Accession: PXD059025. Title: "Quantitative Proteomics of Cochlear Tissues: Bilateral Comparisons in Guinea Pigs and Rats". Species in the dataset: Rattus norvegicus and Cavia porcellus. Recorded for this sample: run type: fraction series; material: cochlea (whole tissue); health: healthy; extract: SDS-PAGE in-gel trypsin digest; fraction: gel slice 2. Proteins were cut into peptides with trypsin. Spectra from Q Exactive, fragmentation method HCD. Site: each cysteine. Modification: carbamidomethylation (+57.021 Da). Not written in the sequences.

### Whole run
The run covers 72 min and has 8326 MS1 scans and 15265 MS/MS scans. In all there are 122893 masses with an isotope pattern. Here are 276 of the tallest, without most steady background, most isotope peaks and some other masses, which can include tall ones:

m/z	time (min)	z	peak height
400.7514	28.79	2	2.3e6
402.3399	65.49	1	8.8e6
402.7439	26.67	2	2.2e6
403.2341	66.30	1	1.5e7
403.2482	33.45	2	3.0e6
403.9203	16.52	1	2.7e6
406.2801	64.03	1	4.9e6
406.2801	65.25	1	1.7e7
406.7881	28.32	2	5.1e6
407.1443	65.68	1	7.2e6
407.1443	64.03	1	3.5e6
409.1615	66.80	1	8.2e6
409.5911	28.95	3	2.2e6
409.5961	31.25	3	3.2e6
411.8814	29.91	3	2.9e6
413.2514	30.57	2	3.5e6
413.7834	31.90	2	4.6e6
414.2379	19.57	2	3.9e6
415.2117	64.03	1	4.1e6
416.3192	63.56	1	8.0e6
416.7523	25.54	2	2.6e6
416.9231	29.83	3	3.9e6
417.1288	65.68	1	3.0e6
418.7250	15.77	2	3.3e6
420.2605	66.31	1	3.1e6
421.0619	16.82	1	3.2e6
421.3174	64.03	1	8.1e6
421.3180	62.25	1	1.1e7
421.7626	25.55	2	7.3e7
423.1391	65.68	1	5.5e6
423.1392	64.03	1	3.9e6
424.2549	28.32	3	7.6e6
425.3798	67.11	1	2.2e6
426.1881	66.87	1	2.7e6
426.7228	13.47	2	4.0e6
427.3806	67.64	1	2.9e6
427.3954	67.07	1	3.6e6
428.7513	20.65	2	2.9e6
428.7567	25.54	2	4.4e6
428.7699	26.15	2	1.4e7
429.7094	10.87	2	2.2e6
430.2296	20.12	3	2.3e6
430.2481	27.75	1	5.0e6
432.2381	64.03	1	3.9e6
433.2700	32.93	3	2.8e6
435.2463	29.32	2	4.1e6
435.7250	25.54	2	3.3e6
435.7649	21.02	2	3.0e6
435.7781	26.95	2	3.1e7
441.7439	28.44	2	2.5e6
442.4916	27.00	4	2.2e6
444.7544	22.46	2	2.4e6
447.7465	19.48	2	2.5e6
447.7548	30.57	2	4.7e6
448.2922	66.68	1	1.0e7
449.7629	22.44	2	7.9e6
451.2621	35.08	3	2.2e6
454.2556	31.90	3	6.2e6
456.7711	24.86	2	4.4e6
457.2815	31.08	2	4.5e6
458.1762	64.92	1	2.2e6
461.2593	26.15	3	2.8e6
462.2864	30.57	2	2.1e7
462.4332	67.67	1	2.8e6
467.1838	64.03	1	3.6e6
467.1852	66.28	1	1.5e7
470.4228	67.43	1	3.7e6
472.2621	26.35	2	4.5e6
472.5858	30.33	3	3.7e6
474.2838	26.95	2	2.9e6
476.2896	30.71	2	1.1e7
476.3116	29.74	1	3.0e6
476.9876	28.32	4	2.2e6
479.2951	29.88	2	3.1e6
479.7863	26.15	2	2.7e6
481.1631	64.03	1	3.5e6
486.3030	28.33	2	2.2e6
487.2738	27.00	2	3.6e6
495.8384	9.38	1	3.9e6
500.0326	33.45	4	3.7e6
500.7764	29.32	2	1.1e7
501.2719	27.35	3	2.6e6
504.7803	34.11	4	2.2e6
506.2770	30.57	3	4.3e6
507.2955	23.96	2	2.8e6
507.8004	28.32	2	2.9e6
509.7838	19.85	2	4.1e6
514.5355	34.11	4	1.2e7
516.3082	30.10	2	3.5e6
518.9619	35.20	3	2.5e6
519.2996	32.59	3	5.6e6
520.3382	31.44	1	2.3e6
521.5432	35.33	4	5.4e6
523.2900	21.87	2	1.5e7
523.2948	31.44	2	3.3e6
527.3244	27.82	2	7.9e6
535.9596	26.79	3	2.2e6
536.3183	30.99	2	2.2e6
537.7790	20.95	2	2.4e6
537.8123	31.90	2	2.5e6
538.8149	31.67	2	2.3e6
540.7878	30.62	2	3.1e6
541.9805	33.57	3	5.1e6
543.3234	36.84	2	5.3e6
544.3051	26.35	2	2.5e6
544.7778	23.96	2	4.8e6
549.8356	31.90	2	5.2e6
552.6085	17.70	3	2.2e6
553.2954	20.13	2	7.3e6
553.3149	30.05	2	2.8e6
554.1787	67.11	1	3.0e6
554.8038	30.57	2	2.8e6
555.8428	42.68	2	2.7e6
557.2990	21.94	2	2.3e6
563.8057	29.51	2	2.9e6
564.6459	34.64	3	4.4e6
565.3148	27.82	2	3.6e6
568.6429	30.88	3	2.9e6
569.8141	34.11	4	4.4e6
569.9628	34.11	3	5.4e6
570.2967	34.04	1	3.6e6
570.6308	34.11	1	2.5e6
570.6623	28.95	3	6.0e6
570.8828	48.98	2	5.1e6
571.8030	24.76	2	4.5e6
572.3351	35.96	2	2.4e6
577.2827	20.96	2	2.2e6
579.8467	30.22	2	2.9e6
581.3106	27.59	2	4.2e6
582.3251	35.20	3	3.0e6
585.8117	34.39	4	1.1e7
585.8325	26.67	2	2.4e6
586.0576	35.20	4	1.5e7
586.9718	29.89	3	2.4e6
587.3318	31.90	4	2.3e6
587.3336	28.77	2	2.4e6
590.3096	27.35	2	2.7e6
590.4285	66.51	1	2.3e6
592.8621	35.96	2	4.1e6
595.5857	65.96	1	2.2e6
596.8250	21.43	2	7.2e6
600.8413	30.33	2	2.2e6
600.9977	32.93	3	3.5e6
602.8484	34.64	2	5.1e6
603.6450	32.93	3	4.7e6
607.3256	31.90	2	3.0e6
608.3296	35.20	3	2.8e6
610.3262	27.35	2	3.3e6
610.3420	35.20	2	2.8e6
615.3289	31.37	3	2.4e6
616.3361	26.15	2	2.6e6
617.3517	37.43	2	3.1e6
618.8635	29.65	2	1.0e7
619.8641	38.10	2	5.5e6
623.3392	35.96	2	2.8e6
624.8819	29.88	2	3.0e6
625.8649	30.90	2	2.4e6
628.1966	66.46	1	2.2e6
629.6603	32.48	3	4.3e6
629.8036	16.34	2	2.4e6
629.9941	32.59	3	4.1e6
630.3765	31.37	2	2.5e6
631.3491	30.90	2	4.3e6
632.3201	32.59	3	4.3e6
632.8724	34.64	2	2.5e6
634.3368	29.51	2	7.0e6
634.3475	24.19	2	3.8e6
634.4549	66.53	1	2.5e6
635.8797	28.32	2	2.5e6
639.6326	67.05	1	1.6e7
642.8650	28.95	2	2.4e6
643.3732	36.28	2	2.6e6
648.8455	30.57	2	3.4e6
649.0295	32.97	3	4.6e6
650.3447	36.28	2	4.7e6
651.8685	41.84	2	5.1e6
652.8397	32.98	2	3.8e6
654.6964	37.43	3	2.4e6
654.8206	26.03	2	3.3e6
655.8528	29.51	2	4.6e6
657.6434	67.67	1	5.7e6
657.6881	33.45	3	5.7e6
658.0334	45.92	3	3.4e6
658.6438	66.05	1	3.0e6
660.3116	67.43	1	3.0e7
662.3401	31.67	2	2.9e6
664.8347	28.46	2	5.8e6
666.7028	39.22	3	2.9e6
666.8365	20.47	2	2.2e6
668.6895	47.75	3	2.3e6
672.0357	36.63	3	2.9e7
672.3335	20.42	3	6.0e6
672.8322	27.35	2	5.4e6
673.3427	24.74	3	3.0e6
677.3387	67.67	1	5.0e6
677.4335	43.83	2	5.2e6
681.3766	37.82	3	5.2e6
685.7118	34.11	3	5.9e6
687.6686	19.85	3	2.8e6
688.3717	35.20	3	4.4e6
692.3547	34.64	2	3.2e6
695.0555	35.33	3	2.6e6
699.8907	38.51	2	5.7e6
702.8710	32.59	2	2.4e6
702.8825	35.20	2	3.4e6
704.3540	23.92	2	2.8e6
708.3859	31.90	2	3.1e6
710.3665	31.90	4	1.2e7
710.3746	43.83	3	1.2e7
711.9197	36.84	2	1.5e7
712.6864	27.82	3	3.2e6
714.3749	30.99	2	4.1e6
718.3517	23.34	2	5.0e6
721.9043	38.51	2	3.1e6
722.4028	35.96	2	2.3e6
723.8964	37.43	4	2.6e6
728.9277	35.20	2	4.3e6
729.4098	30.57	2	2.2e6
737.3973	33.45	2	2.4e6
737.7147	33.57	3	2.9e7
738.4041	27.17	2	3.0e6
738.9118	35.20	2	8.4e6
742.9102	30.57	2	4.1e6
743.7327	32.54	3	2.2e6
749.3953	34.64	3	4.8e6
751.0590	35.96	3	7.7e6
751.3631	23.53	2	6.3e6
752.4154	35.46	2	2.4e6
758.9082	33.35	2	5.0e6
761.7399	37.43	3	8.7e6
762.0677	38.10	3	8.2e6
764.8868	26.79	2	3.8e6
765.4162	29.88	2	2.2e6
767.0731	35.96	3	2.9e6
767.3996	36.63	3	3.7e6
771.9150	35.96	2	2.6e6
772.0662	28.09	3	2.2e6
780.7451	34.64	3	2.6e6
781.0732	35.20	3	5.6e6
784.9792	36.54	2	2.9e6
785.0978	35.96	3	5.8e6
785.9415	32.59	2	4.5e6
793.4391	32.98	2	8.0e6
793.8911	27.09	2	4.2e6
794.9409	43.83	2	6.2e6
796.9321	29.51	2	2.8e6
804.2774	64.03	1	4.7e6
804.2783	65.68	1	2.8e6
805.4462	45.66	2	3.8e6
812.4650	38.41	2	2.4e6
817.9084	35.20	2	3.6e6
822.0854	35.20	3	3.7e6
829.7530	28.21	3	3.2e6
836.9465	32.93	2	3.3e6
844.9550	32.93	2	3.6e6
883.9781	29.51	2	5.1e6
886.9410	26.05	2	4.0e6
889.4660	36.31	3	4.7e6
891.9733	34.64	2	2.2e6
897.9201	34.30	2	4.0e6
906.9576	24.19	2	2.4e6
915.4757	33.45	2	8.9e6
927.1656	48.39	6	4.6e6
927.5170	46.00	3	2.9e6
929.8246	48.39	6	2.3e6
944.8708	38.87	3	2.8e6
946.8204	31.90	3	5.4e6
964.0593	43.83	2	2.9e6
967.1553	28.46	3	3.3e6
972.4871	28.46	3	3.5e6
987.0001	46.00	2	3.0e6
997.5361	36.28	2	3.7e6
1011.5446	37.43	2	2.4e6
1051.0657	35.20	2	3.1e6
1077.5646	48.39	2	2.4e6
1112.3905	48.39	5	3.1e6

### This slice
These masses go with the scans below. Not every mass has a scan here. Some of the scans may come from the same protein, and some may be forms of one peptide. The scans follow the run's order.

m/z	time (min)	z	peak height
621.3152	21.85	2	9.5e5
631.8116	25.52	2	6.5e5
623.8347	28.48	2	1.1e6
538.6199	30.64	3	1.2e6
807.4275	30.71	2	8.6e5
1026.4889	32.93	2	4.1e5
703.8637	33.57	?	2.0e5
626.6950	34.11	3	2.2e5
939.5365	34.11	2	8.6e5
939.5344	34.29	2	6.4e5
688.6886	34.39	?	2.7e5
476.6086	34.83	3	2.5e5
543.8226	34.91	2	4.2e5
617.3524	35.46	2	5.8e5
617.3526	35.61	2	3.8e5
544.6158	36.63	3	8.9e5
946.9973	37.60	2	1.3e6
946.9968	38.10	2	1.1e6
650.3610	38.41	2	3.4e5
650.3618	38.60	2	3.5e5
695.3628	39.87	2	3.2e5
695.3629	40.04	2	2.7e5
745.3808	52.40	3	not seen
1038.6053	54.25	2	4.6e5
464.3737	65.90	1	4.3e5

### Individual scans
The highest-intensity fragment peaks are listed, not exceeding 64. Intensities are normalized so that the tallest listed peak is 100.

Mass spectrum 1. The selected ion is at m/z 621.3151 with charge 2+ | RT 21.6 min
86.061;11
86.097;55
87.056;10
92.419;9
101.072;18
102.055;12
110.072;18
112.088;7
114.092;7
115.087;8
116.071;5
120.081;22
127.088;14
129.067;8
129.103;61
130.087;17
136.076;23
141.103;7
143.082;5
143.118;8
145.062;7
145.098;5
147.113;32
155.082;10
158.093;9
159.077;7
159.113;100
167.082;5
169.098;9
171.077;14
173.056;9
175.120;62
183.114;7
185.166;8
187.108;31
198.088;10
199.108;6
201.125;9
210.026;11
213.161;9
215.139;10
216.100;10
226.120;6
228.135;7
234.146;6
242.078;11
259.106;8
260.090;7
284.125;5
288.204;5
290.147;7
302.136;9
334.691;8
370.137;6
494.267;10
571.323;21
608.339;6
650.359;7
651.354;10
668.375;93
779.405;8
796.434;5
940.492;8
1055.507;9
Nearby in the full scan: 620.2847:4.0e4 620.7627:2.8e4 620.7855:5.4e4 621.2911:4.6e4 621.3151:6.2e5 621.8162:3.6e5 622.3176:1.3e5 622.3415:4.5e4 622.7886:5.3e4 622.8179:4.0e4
Peak annotations:
a2: 159.113
y6: 668.375
y1: 175.120
imm L/I: 86.097
b2: 187.108
y5: 571.323
imm Q: 101.072
int. DGS-H2O: 242.078
y6-NH3: 651.354
int. SQ: 216.100
int. SQ-H2O: 198.088
b2-H2O: 169.098
int. DG: 173.056
b3: 302.136
y1-NH3: 158.093
y10: 1055.507
y6 2+: 334.691
y9: 940.492
y7-NH3: 779.405
int. GS: 145.062
int. DGS: 260.090
y6-H2O: 650.359
imm R-NH3: 112.088
y2: 290.147
int. QP: 226.120
y7: 796.434
b3-H2O: 284.125
Best candidate: SVDGSQPPAIDR, 0.99
From: Aminopeptidase (ANPEP, H0UYQ6, Cavia porcellus)

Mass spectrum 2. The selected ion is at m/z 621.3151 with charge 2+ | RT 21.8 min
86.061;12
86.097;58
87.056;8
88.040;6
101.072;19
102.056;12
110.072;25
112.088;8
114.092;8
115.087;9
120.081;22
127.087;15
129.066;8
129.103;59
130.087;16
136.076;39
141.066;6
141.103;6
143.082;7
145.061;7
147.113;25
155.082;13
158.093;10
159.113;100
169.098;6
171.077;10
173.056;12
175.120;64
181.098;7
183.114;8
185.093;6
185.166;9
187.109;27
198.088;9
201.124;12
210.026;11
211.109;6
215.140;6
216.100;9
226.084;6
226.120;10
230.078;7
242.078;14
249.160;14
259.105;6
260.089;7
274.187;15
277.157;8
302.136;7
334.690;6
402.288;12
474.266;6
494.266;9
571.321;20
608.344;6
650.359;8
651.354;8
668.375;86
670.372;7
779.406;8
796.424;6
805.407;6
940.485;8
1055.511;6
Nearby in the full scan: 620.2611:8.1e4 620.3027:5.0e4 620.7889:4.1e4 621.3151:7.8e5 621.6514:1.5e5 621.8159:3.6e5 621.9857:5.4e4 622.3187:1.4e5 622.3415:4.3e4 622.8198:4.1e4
Same precursor as scan 1 and at about the same time. Shared peaks include that scan's b3, y1, y5, y6, y6 2+, y7, y9 and y10.
Peak annotations:
a2: 159.113
y6: 668.375
y1: 175.120
imm L/I: 86.097
b2: 187.109
y5: 571.321
imm Q: 101.072
int. DGS-H2O: 242.078
int. DG: 173.056
int. QP: 226.120
y1-NH3: 158.093
int. SQ-H2O: 198.088
int. SQ: 216.100
y7-NH3: 779.406
imm R-NH3: 112.088
y6-NH3: 651.354
y9: 940.485
y6-H2O: 650.359
b3: 302.136
int. DGS: 260.089
int. GS: 145.061
imm D: 88.040
y10: 1055.511
y4: 474.266
y7: 796.424
b2-H2O: 169.098
y6 2+: 334.690
Best candidate: SVDGSQPPAIDR, 0.99
From: Aminopeptidase (ANPEP, H0UYQ6, Cavia porcellus)

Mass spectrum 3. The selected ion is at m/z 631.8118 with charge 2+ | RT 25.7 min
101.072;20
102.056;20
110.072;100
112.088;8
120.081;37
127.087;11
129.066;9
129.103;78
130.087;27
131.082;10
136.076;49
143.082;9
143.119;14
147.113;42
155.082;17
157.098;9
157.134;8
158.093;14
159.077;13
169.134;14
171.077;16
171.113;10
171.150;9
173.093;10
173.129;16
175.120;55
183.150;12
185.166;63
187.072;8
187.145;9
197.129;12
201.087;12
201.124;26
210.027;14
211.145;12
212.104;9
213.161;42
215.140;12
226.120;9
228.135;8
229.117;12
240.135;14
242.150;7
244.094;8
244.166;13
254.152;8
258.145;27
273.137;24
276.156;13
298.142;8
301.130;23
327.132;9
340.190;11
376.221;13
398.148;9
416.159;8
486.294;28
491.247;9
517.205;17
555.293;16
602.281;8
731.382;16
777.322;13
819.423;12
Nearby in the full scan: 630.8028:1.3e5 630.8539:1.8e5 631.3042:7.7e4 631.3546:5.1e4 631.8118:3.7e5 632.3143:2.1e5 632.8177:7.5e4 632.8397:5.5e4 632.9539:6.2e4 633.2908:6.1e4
Peak annotations:
imm H: 110.072
y1-H2O: 129.103
imm Y: 136.076
y1: 147.113
y4: 486.294
y2-H2O: 258.145
y1-NH3: 130.087
a2: 273.137
b2: 301.130
imm E: 102.056
b4: 517.205
b6: 777.322
y2: 276.156
int. PLE: 340.190
b3-H2O: 398.148
b3: 416.159
Best candidate: HYDTPYPLEK, 0.99
From: Aminopeptidase (ANPEP, H0UYQ6, Cavia porcellus)

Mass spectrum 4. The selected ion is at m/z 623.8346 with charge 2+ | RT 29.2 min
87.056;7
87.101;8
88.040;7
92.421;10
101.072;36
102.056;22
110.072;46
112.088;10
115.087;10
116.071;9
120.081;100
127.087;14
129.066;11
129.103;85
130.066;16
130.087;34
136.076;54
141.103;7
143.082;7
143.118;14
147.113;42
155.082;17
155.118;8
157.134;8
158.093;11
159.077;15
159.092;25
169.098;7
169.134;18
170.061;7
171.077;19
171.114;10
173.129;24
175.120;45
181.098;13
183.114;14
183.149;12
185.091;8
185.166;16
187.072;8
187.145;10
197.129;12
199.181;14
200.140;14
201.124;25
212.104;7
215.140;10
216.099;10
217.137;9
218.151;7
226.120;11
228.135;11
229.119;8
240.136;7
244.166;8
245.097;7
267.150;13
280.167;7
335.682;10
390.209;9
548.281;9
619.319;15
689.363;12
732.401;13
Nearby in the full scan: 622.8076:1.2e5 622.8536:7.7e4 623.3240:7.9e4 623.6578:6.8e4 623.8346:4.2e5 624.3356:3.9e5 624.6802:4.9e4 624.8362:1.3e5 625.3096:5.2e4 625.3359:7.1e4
Peak annotations:
y1: 175.120
b2-CH4SO: 181.098
y6: 689.363
y1-NH3: 158.093
imm R-NH3: 112.088
y3: 390.209
imm D: 88.040
b3-CH4SO: 280.167
imm N: 87.056
b2: 245.097
Best candidate: M(+15.99)PVTLALDNTR, 0.55; or WSQLLANSATR, 0.05
From: Aminopeptidase (ANPEP, H0UYQ6, Cavia porcellus), if the peptide is right

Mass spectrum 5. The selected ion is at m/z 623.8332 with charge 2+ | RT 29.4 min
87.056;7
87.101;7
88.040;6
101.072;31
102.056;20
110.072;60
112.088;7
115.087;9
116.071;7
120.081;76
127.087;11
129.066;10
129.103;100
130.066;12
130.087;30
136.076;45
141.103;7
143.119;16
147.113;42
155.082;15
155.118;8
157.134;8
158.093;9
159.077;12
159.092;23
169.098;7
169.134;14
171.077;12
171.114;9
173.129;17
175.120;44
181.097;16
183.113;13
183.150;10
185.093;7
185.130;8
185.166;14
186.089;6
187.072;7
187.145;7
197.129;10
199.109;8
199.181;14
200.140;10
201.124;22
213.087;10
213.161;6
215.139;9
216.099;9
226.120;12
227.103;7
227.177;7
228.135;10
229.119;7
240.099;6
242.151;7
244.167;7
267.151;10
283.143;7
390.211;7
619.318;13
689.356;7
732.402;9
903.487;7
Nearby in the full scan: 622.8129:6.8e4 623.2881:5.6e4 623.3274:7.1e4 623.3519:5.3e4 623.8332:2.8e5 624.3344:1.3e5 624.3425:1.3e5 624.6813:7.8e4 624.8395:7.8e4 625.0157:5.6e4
Peak annotations:
y1: 175.120
b2-CH4SO: 181.097
y1-NH3: 158.093
imm R-NH3: 112.088
y8: 903.487
y6: 689.356
imm N: 87.056
y3: 390.211
imm D: 88.040
Best candidate: M(+15.99)PVTLALDNTR, 0.90
From: Aminopeptidase (ANPEP, H0UYQ6, Cavia porcellus)

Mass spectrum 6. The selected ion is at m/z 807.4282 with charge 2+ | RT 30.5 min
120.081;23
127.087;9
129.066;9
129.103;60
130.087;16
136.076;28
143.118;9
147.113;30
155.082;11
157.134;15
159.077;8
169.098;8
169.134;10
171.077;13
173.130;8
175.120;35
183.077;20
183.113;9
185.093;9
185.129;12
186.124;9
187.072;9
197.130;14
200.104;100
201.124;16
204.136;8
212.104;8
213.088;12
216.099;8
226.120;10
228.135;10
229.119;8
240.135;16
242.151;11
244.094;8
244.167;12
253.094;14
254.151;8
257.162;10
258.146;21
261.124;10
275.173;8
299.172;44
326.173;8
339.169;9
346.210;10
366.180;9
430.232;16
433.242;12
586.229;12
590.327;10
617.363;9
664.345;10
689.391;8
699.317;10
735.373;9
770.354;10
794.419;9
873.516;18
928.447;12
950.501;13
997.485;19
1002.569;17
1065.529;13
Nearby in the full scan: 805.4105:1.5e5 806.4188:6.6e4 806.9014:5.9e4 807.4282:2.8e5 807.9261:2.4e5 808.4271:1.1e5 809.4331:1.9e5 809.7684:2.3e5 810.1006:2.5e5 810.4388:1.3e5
Peak annotations:
b2: 200.104
y1-H2O: 129.103
b3: 299.172
y1: 147.113
imm F: 120.081
y2-NH3: 258.146
b2-NH3: 183.077
b9: 997.485
y1-NH3: 130.087
y9: 950.501
y10: 1065.529
y4: 433.242
y3: 346.210
y2-H2O: 257.162
b6: 664.345
y6: 617.363
int. IHD: 366.180
y2: 275.173
Best candidate: AQVIHDAFDLASAQK, 0.99
From: Aminopeptidase (ANPEP, H0UYQ6, Cavia porcellus)

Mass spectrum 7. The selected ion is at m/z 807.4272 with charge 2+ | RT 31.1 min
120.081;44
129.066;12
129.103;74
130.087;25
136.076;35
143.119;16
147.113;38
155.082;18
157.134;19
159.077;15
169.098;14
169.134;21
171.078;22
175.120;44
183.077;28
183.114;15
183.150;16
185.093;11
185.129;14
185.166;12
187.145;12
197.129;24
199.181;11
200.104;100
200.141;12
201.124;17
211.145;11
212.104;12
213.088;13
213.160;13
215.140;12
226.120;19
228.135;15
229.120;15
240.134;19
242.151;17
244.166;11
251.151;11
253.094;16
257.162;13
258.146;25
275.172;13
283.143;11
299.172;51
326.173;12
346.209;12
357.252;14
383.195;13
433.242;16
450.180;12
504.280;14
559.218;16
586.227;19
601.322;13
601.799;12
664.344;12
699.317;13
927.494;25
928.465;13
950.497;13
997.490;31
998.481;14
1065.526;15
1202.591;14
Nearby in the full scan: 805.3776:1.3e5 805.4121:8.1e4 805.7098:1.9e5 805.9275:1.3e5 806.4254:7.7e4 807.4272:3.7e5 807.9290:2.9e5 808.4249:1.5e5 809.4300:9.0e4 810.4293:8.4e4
Same precursor as scan 6. Shared peaks include that scan's b3, b6, y1, y2, y3, y4, y9 and y10.
Peak annotations:
b2: 200.104
y1-H2O: 129.103
b3: 299.172
imm F: 120.081
y1: 147.113
b2-NH3: 183.077
y1-NH3: 130.087
y2-NH3: 258.146
y4: 433.242
y10: 1065.526
y5: 504.280
y11: 1202.591
y2: 275.172
y2-H2O: 257.162
y9: 950.497
y11 2+: 601.799
y3: 346.209
b6: 664.344
Best candidate: AQVIHDAFDLASAQK, 0.99
From: Aminopeptidase (ANPEP, H0UYQ6, Cavia porcellus)

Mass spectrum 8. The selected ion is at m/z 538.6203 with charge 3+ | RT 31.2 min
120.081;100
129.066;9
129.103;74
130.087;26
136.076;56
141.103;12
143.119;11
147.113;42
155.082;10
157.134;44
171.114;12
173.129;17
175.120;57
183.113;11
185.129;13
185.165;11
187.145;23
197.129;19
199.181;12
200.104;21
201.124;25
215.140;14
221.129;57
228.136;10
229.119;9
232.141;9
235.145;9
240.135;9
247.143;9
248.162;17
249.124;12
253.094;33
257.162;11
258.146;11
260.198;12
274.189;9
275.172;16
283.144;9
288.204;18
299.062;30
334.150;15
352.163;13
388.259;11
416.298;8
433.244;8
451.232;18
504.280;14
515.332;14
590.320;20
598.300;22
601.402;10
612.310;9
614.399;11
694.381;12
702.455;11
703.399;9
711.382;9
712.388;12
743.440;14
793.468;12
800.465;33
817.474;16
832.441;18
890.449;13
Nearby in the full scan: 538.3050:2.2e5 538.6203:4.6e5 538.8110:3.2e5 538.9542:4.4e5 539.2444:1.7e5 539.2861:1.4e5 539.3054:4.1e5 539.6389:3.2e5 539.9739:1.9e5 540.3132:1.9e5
The same neutral mass as scan 7, at another charge and at about the same time. Shared peaks include scan 7's b2, y1, y2, y4 and y5.
Peak annotations:
imm F: 120.081
y1-H2O: 129.103
y1: 147.113
y1-NH3: 130.087
b2: 200.104
y2: 275.172
y5: 504.280
y2-H2O: 257.162
y2-NH3: 258.146
y4: 433.244
Best candidate: AQVIHDAFDLASAQK, 0.90
From: Aminopeptidase (ANPEP, H0UYQ6, Cavia porcellus)

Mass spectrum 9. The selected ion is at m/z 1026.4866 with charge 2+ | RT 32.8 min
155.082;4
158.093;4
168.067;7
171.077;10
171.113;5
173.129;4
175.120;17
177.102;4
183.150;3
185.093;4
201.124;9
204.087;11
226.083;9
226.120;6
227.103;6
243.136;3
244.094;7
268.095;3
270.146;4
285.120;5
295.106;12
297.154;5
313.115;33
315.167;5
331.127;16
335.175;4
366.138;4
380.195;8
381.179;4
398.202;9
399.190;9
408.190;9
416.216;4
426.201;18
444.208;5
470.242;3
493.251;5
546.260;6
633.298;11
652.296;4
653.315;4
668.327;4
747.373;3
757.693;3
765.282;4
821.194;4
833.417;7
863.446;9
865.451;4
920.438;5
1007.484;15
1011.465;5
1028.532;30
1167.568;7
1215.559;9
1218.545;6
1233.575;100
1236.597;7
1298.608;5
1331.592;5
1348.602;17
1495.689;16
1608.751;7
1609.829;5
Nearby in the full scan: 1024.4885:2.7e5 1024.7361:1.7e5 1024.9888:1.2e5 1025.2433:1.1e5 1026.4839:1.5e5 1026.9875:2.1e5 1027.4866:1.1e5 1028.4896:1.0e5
Peak annotations:
y11: 1233.575
b3-H2O: 313.115
b4-H2O: 426.201
y12: 1348.602
y1: 175.120
y13: 1495.689
b3: 331.127
y9: 1007.484
y5: 633.298
int. SL: 201.124
b2-H2O: 226.083
y11-H2O: 1215.559
b2: 244.094
y14: 1608.751
y7: 833.417
int. PE: 227.103
y4: 546.260
y12-NH3: 1331.592
b4: 444.208
int. NSL: 315.167
y8: 920.438
y1-NH3: 158.093
a4: 416.216
int. SL-CO: 173.129
Best candidate: ENSLLFDPESSSISNQER, 0.99
From: Aminopeptidase (ANPEP, H0UYQ6, Cavia porcellus)

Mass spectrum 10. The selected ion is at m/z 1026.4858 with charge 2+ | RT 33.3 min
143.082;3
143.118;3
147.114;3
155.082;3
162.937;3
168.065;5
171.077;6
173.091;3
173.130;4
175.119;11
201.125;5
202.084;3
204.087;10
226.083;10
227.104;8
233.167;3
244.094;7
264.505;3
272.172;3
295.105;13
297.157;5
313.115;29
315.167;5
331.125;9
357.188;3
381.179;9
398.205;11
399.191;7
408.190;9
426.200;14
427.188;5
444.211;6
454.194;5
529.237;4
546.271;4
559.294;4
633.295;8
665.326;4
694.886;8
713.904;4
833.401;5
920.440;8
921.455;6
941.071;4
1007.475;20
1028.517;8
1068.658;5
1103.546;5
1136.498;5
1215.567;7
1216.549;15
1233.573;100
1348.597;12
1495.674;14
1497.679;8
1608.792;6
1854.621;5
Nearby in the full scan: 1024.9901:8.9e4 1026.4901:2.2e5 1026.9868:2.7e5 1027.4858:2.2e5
The same precursor as scan 9 and at about the same time. Recurring here: scan 9's y4, y5, y7, y8, y9, y11, y12 and y13.
Peak annotations:
y11: 1233.573
b3-H2O: 313.115
y9: 1007.475
y11-NH3: 1216.549
b4-H2O: 426.200
y13: 1495.674
y12: 1348.597
y1: 175.119
b2-H2O: 226.083
b3: 331.125
y5: 633.295
y8: 920.440
int. PE: 227.104
y11-H2O: 1215.567
b2: 244.094
b4: 444.211
b4-NH3: 427.188
int. NSL: 315.167
y10: 1136.498
y7: 833.401
int. SL: 201.125
int. NSL-H2O: 297.157
y4: 546.271
y4-NH3: 529.237
int. SL-CO: 173.130
int. NS: 202.084
Best candidate: ENSLLFDPESSSISNQER, 0.99
From: Aminopeptidase (ANPEP, H0UYQ6, Cavia porcellus)

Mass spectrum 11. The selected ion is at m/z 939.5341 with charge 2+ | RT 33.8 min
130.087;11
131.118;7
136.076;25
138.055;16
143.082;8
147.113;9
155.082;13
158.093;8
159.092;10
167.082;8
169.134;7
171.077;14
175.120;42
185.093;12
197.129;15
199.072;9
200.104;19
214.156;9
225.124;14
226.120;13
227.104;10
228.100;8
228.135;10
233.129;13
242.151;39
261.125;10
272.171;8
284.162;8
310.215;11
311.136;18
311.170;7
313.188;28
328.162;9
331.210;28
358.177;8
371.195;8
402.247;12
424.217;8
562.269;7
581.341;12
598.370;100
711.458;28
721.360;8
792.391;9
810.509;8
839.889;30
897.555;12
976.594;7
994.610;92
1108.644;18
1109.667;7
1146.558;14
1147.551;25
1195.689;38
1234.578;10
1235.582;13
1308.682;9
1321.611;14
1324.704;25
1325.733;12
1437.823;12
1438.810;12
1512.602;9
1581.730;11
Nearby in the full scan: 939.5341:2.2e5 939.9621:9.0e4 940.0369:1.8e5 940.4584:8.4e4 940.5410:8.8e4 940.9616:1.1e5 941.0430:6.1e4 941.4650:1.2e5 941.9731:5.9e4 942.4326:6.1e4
Peak annotations:
y5: 598.370
y9: 994.610
y1: 175.120
b2: 242.151
y11: 1195.689
b3: 313.188
y6: 711.458
int. QA: 200.104
y10: 1108.644
int. PV: 197.129
b2-NH3: 225.124
int. PS: 185.093
y3: 402.247
y5-NH3: 581.341
y8: 897.555
y13: 1437.823
int. VIP: 310.215
int. IN: 228.135
int. QAQ: 328.162
a2: 214.156
int. PS-H2O: 167.082
int. PSV: 284.162
b4-NH3: 424.217
y1-NH3: 158.093
int. QLE: 371.195
int. PV-CO: 169.134
y9-H2O: 976.594
Best candidate: IQAQLESNPSVIPVINR, 0.99
From: Aminopeptidase (ANPEP, H0UYQ6, Cavia porcellus)

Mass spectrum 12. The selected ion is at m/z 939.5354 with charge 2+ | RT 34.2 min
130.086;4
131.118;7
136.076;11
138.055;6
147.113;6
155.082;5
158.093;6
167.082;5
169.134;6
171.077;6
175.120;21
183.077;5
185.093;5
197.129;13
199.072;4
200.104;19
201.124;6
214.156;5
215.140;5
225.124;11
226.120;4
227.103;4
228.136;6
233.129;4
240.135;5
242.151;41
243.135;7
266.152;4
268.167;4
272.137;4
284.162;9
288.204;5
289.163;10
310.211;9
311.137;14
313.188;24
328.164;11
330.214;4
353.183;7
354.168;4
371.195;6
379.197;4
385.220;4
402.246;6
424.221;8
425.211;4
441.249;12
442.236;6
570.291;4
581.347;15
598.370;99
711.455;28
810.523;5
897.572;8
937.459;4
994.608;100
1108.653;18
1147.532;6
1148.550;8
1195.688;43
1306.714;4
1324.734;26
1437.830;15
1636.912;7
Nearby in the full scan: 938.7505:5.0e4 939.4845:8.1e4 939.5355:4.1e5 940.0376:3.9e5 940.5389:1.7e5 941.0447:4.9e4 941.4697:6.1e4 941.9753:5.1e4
The same precursor as scan 11 and at about the same time. The peaks in common include scan 11's b3, y1, y3, y5, y6, y9, y10 and y11.
Peak annotations:
y9: 994.608
y5: 598.370
y11: 1195.688
b2: 242.151
y6: 711.455
y12: 1324.734
b3: 313.188
y1: 175.120
int. QA: 200.104
y10: 1108.653
y5-NH3: 581.347
int. PV: 197.129
b4: 441.249
int. QAQ: 328.164
b2-NH3: 225.124
y2: 289.163
int. PSV: 284.162
int. VIP: 310.211
b4-NH3: 424.221
int. QLE-H2O: 353.183
int. LE: 243.135
y15: 1636.912
y1-NH3: 158.093
int. PV-CO: 169.134
int. QLE: 371.195
int. IN: 228.136
y3: 402.246
y7: 810.523
int. PS: 185.093
int. PS-H2O: 167.082
a2: 214.156
int. LE-CO: 215.140
y3-NH3: 385.220
y2-NH3: 272.137
int. PSV-H2O: 266.152
y12-H2O: 1306.714
Best candidate: IQAQLESNPSVIPVINR, 0.99
From: Aminopeptidase (ANPEP, H0UYQ6, Cavia porcellus)

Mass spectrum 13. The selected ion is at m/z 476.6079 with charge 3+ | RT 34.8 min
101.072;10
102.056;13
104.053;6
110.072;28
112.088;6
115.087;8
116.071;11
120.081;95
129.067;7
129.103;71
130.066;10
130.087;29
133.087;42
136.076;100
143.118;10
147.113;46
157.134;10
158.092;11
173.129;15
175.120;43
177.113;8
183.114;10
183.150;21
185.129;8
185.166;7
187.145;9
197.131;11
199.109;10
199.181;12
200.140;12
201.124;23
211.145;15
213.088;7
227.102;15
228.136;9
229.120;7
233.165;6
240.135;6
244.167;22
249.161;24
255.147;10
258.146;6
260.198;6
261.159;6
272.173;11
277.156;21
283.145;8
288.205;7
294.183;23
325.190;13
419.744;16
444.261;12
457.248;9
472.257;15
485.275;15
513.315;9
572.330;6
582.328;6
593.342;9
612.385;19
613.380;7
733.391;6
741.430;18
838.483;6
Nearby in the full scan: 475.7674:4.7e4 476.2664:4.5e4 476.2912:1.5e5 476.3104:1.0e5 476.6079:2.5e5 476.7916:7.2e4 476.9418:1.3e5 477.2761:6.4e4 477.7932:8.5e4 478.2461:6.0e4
Peak annotations:
imm Y: 136.076
imm F: 120.081
y1-H2O: 129.103
y1: 147.113
y1-NH3: 130.087
y2: 294.183
y2-NH3: 277.156
b4: 485.275
imm E: 102.056
imm Q: 101.072
y3: 457.248
b5: 582.328
b2-NH3: 240.135
y5: 733.391
Best candidate: KQVEPLYLYFK, 0.99
From: Aminopeptidase (ANPEP, H0UYQ6, Cavia porcellus)

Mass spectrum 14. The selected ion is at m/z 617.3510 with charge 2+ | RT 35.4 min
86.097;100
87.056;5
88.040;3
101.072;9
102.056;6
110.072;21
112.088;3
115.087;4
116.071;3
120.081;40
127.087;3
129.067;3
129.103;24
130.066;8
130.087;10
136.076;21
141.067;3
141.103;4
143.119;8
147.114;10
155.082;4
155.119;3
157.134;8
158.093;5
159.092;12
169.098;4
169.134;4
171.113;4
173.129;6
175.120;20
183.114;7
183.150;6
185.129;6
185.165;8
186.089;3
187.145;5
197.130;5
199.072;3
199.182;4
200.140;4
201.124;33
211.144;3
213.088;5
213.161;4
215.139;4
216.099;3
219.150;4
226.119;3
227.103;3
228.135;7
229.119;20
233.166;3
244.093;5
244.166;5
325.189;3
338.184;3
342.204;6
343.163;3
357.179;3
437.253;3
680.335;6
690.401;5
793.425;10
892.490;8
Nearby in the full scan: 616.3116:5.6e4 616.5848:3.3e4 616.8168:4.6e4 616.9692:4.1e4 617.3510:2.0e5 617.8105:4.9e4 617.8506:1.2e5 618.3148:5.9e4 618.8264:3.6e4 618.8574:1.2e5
Peak annotations:
imm L/I: 86.097
a2: 201.124
imm Y: 136.076
b2: 229.119
y1: 175.120
y6: 793.425
y7: 892.490
int. IV-CO: 185.165
int. IN: 228.135
imm E: 102.056
b3: 342.204
y5: 680.335
y1-NH3: 158.093
imm N: 87.056
int. NE: 244.093
int. IN-CO: 200.140
int. IV: 213.161
a1: 88.040
y3: 437.253
imm R-NH3: 112.088
int. NEV: 343.163
int. NE-CO: 216.099
int. INE: 357.179
y2: 338.184
Best candidate: DLIVINEVYR, 0.99
From: Aminopeptidase (ANPEP, H0UYQ6, Cavia porcellus)

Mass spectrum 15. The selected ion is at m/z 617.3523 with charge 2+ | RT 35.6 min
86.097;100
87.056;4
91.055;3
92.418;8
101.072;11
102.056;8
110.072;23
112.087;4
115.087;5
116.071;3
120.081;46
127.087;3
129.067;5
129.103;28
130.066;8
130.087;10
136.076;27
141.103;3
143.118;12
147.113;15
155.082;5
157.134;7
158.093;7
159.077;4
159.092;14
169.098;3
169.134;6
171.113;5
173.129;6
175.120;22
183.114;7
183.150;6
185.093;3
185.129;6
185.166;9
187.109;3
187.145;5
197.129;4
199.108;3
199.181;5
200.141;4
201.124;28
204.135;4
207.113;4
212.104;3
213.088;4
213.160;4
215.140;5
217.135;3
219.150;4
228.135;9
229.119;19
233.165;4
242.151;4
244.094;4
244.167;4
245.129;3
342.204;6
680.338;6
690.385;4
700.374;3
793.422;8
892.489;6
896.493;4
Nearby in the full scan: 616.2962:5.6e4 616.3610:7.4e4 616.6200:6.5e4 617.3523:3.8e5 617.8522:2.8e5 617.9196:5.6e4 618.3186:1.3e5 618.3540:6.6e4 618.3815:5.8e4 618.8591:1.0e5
The same precursor as scan 14 and at about the same time. Recurring here: that scan's b2, b3, y1, y5, y6 and y7.
Peak annotations:
imm L/I: 86.097
a2: 201.124
imm Y: 136.076
y1: 175.120
b2: 229.119
imm E: 102.056
y6: 793.422
y1-NH3: 158.093
y5: 680.338
y7: 892.489
b3: 342.204
imm N: 87.056
imm R-NH3: 112.087
Best candidate: DLIVINEVYR, 0.99
From: Aminopeptidase (ANPEP, H0UYQ6, Cavia porcellus)

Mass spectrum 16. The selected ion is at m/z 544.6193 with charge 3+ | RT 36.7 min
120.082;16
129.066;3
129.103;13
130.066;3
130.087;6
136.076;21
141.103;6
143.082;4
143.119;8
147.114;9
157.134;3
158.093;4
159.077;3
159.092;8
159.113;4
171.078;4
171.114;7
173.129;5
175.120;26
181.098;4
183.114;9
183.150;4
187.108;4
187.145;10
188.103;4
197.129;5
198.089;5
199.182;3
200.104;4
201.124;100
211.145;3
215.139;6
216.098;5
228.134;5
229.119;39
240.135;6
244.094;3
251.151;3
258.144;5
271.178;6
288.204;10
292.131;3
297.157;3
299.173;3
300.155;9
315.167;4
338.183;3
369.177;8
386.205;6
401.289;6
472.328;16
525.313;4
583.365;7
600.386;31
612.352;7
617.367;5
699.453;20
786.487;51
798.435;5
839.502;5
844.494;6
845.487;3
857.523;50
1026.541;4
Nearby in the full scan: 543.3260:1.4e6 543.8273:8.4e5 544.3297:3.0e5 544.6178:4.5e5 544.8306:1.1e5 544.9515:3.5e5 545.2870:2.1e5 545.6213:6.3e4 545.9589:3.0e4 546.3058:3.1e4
Peak annotations:
imm Y: 136.076
y1-H2O: 129.103
y1: 147.114
imm W: 159.092
y5: 612.352
y1-NH3: 130.087
b2: 216.098
y6: 798.435
y2-NH3: 258.144
b2-H2O: 198.089
a2: 188.103
b3: 315.167
y4: 525.313
y8: 1026.541
b3-H2O: 297.157
Best candidate: NTVYQDLWSHLQK, 0.90
From: Aminopeptidase (ANPEP, H0UYQ6, Cavia porcellus)

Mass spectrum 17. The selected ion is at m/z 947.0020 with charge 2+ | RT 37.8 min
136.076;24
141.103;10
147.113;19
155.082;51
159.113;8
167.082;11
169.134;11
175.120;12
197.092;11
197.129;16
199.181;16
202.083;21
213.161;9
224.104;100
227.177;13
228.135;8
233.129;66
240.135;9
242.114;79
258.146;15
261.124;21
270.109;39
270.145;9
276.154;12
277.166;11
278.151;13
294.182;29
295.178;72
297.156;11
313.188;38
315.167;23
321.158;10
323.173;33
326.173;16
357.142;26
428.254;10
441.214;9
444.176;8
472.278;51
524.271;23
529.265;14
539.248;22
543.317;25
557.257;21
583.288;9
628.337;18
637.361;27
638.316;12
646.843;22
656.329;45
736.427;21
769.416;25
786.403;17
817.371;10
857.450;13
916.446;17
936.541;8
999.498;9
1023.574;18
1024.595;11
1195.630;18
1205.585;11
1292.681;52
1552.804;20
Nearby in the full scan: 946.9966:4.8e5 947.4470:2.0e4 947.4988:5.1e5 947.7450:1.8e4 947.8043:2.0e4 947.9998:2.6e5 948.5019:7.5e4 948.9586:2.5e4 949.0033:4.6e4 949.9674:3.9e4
Peak annotations:
b3-H2O: 224.104
b3: 242.114
y12: 1292.681
b2: 155.082
int. PGD: 270.109
b4-H2O: 323.173
y2: 294.182
y5: 637.361
int. PGDS: 357.142
imm Y: 136.076
y4: 524.271
y12 2+: 646.843
int. PGDSSL: 557.257
y6: 736.427
y14: 1552.804
y1: 147.113
y9: 1023.574
y11: 1195.630
b6-H2O: 583.288
int. PGDSS: 444.176
y8: 936.541
Best candidate: GPSVPYPGDSSLVITEFK, 0.99
From: Aminopeptidase (ANPEP, H0UYQ6, Cavia porcellus)
Looks chimeric with: LLSNLFANYAGADAPVEK [z=2] - b2 227.177, y2 276.154, b4 428.254, y4 472.278, y5 543.317, y8 786.403, y12 1205.585

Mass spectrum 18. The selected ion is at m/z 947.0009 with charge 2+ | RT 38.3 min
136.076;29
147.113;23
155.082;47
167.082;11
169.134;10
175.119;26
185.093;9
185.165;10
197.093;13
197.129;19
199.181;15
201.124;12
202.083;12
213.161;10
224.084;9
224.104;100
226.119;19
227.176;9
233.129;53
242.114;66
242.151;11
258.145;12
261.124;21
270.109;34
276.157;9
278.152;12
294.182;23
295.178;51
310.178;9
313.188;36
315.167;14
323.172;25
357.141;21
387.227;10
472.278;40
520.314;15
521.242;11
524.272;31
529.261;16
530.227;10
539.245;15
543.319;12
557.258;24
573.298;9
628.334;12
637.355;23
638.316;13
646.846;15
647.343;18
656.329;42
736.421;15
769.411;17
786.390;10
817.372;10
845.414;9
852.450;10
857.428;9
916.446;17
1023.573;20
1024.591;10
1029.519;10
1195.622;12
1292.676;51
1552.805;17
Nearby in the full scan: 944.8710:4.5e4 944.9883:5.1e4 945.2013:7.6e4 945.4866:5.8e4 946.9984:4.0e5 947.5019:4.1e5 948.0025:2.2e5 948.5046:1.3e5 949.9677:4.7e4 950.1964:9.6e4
Same precursor as scan 17. The peaks in common include scan 17's y4, y5, y6, y9, y11, y12, y12 2+ and y14.
Peak annotations:
b3-H2O: 224.104
b3: 242.114
y12: 1292.676
b2: 155.082
int. PGD: 270.109
y4: 524.272
imm Y: 136.076
b4-H2O: 323.172
int. PGDSSL: 557.258
y1: 147.113
y2: 294.182
y5: 637.355
int. PGDS: 357.141
y9: 1023.573
y12 2+ M+1: 647.343
y14: 1552.805
y12 2+: 646.846
y6: 736.421
y11: 1195.622
int. PYPGD: 530.227
int. SSLV: 387.227
Best candidate: GPSVPYPGDSSLVITEFK, 0.99
From: Aminopeptidase (ANPEP, H0UYQ6, Cavia porcellus)

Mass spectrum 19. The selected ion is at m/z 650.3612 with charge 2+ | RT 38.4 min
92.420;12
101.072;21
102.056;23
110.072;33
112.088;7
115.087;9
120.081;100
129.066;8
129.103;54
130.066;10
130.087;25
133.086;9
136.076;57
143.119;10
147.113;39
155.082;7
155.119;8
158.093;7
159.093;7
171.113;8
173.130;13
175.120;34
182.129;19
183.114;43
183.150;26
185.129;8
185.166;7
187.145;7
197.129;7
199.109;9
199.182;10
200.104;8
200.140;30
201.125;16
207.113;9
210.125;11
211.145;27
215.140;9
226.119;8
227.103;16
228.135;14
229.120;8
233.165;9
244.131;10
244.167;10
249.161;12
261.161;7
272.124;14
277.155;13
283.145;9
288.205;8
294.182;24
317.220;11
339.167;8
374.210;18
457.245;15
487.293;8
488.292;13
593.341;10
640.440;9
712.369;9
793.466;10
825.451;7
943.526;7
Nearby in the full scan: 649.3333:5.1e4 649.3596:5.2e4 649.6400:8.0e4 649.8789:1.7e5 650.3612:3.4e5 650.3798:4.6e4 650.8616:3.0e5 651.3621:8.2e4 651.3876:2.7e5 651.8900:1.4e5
Compared with scan 13, this peptide measures about 128.09 Da lighter. Recurring here: scan 13's y1, y2 and y3.
Peak annotations:
imm F: 120.081
imm Y: 136.076
y1-H2O: 129.103
y1: 147.113
a2: 200.140
y1-NH3: 130.087
y2: 294.182
imm E: 102.056
a1: 101.072
int. PLY: 374.210
y3: 457.245
b2: 228.135
y2-NH3: 277.155
b2-H2O: 210.125
b6-H2O: 712.369
b3-H2O: 339.167
int. PLYL: 487.293
b7-H2O: 825.451
y7: 943.526
Best candidate: QVEPLYLYFK, 0.99
From: Aminopeptidase (ANPEP, H0UYQ6, Cavia porcellus)

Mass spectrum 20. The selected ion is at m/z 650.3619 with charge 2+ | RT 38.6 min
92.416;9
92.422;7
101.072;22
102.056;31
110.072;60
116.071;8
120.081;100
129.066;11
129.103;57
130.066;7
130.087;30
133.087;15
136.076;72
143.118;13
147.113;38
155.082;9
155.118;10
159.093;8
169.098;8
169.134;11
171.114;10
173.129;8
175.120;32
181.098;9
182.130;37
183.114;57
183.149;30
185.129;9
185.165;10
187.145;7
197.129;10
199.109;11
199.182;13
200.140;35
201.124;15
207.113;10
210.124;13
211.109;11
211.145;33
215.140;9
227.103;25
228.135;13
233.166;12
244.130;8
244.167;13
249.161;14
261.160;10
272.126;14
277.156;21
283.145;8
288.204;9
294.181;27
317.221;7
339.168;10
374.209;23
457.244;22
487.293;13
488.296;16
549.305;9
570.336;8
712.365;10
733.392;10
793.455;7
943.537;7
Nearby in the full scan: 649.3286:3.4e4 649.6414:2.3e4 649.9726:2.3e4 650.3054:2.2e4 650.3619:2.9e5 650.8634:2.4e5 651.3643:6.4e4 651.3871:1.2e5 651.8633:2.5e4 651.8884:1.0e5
The same precursor as scan 19 and at about the same time. Recurring here: scan 19's b2, y1, y2, y3 and y7.
Peak annotations:
imm F: 120.081
imm Y: 136.076
y1-H2O: 129.103
y1: 147.113
a2: 200.140
imm E: 102.056
y1-NH3: 130.087
y2: 294.181
int. PLY: 374.209
a1: 101.072
y3: 457.244
y2-NH3: 277.156
b2-H2O: 210.124
b2: 228.135
int. PLYL: 487.293
b2-NH3: 211.109
b3-H2O: 339.168
y5: 733.392
b6-H2O: 712.365
b5-H2O: 549.305
y4: 570.336
y7: 943.537
Best candidate: QVEPLYLYFK, 0.99
From: Aminopeptidase (ANPEP, H0UYQ6, Cavia porcellus)

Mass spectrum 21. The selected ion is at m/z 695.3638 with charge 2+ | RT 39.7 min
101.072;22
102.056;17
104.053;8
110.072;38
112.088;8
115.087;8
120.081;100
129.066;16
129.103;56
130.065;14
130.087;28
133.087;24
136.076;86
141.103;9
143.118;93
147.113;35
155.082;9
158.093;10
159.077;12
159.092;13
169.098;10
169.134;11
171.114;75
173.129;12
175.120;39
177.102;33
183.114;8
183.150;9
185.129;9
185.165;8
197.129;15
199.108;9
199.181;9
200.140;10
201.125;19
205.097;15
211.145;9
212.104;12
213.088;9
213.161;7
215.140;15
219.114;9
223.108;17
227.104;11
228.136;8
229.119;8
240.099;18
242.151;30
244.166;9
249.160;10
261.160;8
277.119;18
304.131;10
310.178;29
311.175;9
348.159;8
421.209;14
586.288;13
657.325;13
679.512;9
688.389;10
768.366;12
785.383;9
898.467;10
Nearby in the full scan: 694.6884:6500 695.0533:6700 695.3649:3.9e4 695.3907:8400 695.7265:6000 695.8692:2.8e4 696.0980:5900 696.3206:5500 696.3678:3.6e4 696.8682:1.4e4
Peak annotations:
imm F: 120.081
a2: 143.118
imm Y: 136.076
b2: 171.114
y1-H2O: 129.103
y1: 147.113
b3: 242.151
y2: 310.178
y1-NH3: 130.087
imm Q: 101.072
int. FE: 277.119
imm E: 102.056
y3-H2O: 421.209
y5: 657.325
y4: 586.288
y6-NH3: 768.366
int. AS: 159.077
y7: 898.467
y6: 785.383
int. AF: 219.114
b4-H2O: 311.175
int. LA: 185.129
int. AFE: 348.159
Best candidate: GLASYLQAFEYK, 0.99
From: Aminopeptidase (ANPEP, H0UYQ6, Cavia porcellus)

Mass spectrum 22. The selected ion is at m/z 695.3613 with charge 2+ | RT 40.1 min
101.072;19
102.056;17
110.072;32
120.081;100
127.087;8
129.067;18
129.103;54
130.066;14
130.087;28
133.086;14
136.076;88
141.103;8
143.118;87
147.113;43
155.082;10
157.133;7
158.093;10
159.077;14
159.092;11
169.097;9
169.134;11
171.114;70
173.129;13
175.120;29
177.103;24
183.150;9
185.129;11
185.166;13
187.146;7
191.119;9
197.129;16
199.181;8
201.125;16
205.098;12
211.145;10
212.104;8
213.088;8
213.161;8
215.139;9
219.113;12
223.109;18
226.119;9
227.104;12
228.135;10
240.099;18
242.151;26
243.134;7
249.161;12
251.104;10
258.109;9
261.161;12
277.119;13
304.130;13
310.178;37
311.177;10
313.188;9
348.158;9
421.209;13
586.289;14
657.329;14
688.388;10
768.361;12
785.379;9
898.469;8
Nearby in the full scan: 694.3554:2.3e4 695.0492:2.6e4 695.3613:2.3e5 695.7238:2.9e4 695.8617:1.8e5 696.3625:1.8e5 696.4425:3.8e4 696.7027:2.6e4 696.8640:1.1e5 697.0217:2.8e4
Same precursor as scan 21 and at about the same time. Recurring here: scan 21's b2, b3, y1, y2, y4, y5, y6 and y7.
Peak annotations:
imm F: 120.081
imm Y: 136.076
a2: 143.118
b2: 171.114
y1-H2O: 129.103
y1: 147.113
y2: 310.178
y1-NH3: 130.087
b3: 242.151
imm Q: 101.072
int. SY-CO: 223.109
imm E: 102.056
y5: 657.329
int. AS: 159.077
y4: 586.289
y3-H2O: 421.209
int. FE: 277.119
y6-NH3: 768.361
int. AF: 219.113
int. LA: 185.129
int. SY: 251.104
y6: 785.379
int. AF-CO: 191.119
int. LQA: 313.188
int. AFE: 348.158
y7: 898.469
int. LA-CO: 157.133
Best candidate: GLASYLQAFEYK, 0.99
From: Aminopeptidase (ANPEP, H0UYQ6, Cavia porcellus)

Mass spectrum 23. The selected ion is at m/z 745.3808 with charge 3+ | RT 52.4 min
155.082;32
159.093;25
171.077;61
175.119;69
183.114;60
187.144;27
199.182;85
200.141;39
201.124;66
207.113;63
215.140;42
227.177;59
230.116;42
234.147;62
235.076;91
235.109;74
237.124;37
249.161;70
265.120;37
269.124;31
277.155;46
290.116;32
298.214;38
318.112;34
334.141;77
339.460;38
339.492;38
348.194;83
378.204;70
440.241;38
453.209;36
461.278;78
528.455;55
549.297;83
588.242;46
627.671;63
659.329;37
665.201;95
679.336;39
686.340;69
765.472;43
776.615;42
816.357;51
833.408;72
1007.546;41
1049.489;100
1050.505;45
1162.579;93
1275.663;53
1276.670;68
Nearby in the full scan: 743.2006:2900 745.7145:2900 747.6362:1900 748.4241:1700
Peak annotations:
y9: 1049.489
y10: 1162.579
b2: 235.076
int. LAY: 348.194
y5: 549.297
int. YLLA: 461.278
y7: 833.408
int. TYL: 378.204
y6: 686.340
y11 M+1: 1276.670
y2: 234.147
b2-CH4SO: 171.077
y11: 1275.663
int. LLA: 298.214
int. HSVE: 453.209
b3-H2O: 318.112
Best candidate: M(+15.99)STYLLAYIISEFHSVESK, 0.90
From: Aminopeptidase (ANPEP, H0UYQ6, Cavia porcellus)

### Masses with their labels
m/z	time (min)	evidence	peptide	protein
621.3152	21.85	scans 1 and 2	SVDGSQPPAIDR	ANPEP
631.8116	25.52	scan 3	HYDTPYPLEK	ANPEP
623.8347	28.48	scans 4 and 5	M(+15.99)PVTLALDNTR	ANPEP
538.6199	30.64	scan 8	AQVIHDAFDLASAQK	ANPEP
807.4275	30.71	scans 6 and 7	AQVIHDAFDLASAQK	ANPEP
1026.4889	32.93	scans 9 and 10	ENSLLFDPESSSISNQER	ANPEP
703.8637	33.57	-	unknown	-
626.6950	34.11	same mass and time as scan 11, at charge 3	IQAQLESNPSVIPVINR	ANPEP
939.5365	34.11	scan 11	IQAQLESNPSVIPVINR	ANPEP
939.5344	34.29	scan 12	IQAQLESNPSVIPVINR	ANPEP
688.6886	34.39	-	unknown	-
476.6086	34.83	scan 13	KQVEPLYLYFK	ANPEP
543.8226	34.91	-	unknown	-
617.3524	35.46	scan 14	DLIVINEVYR	ANPEP
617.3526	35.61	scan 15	DLIVINEVYR	ANPEP
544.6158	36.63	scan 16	NTVYQDLWSHLQK	ANPEP
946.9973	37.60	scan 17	GPSVPYPGDSSLVITEFK	ANPEP
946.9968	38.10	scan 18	GPSVPYPGDSSLVITEFK	ANPEP
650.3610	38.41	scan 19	QVEPLYLYFK	ANPEP
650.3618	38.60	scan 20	QVEPLYLYFK	ANPEP
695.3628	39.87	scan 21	GLASYLQAFEYK	ANPEP
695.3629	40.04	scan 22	GLASYLQAFEYK	ANPEP
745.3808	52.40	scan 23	M(+15.99)STYLLAYIISEFHSVESK	ANPEP
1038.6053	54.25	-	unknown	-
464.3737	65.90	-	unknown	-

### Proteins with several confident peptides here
- Scans 1, 2, 3, 5, 6, 7, 8, 9, 10, 11, 12, 13, 14, 15, 16, 17, 18, 19, 20, 21, 22 and 23: 13 peptides of Aminopeptidase (ANPEP, H0UYQ6, Cavia porcellus). These scans cover residues 140-151, 252-269, 274-292, 330-339, 363-380, 432-441, 498-522, 643-685 and 725-735 of its 968 residues. Scan 4 may belong here too.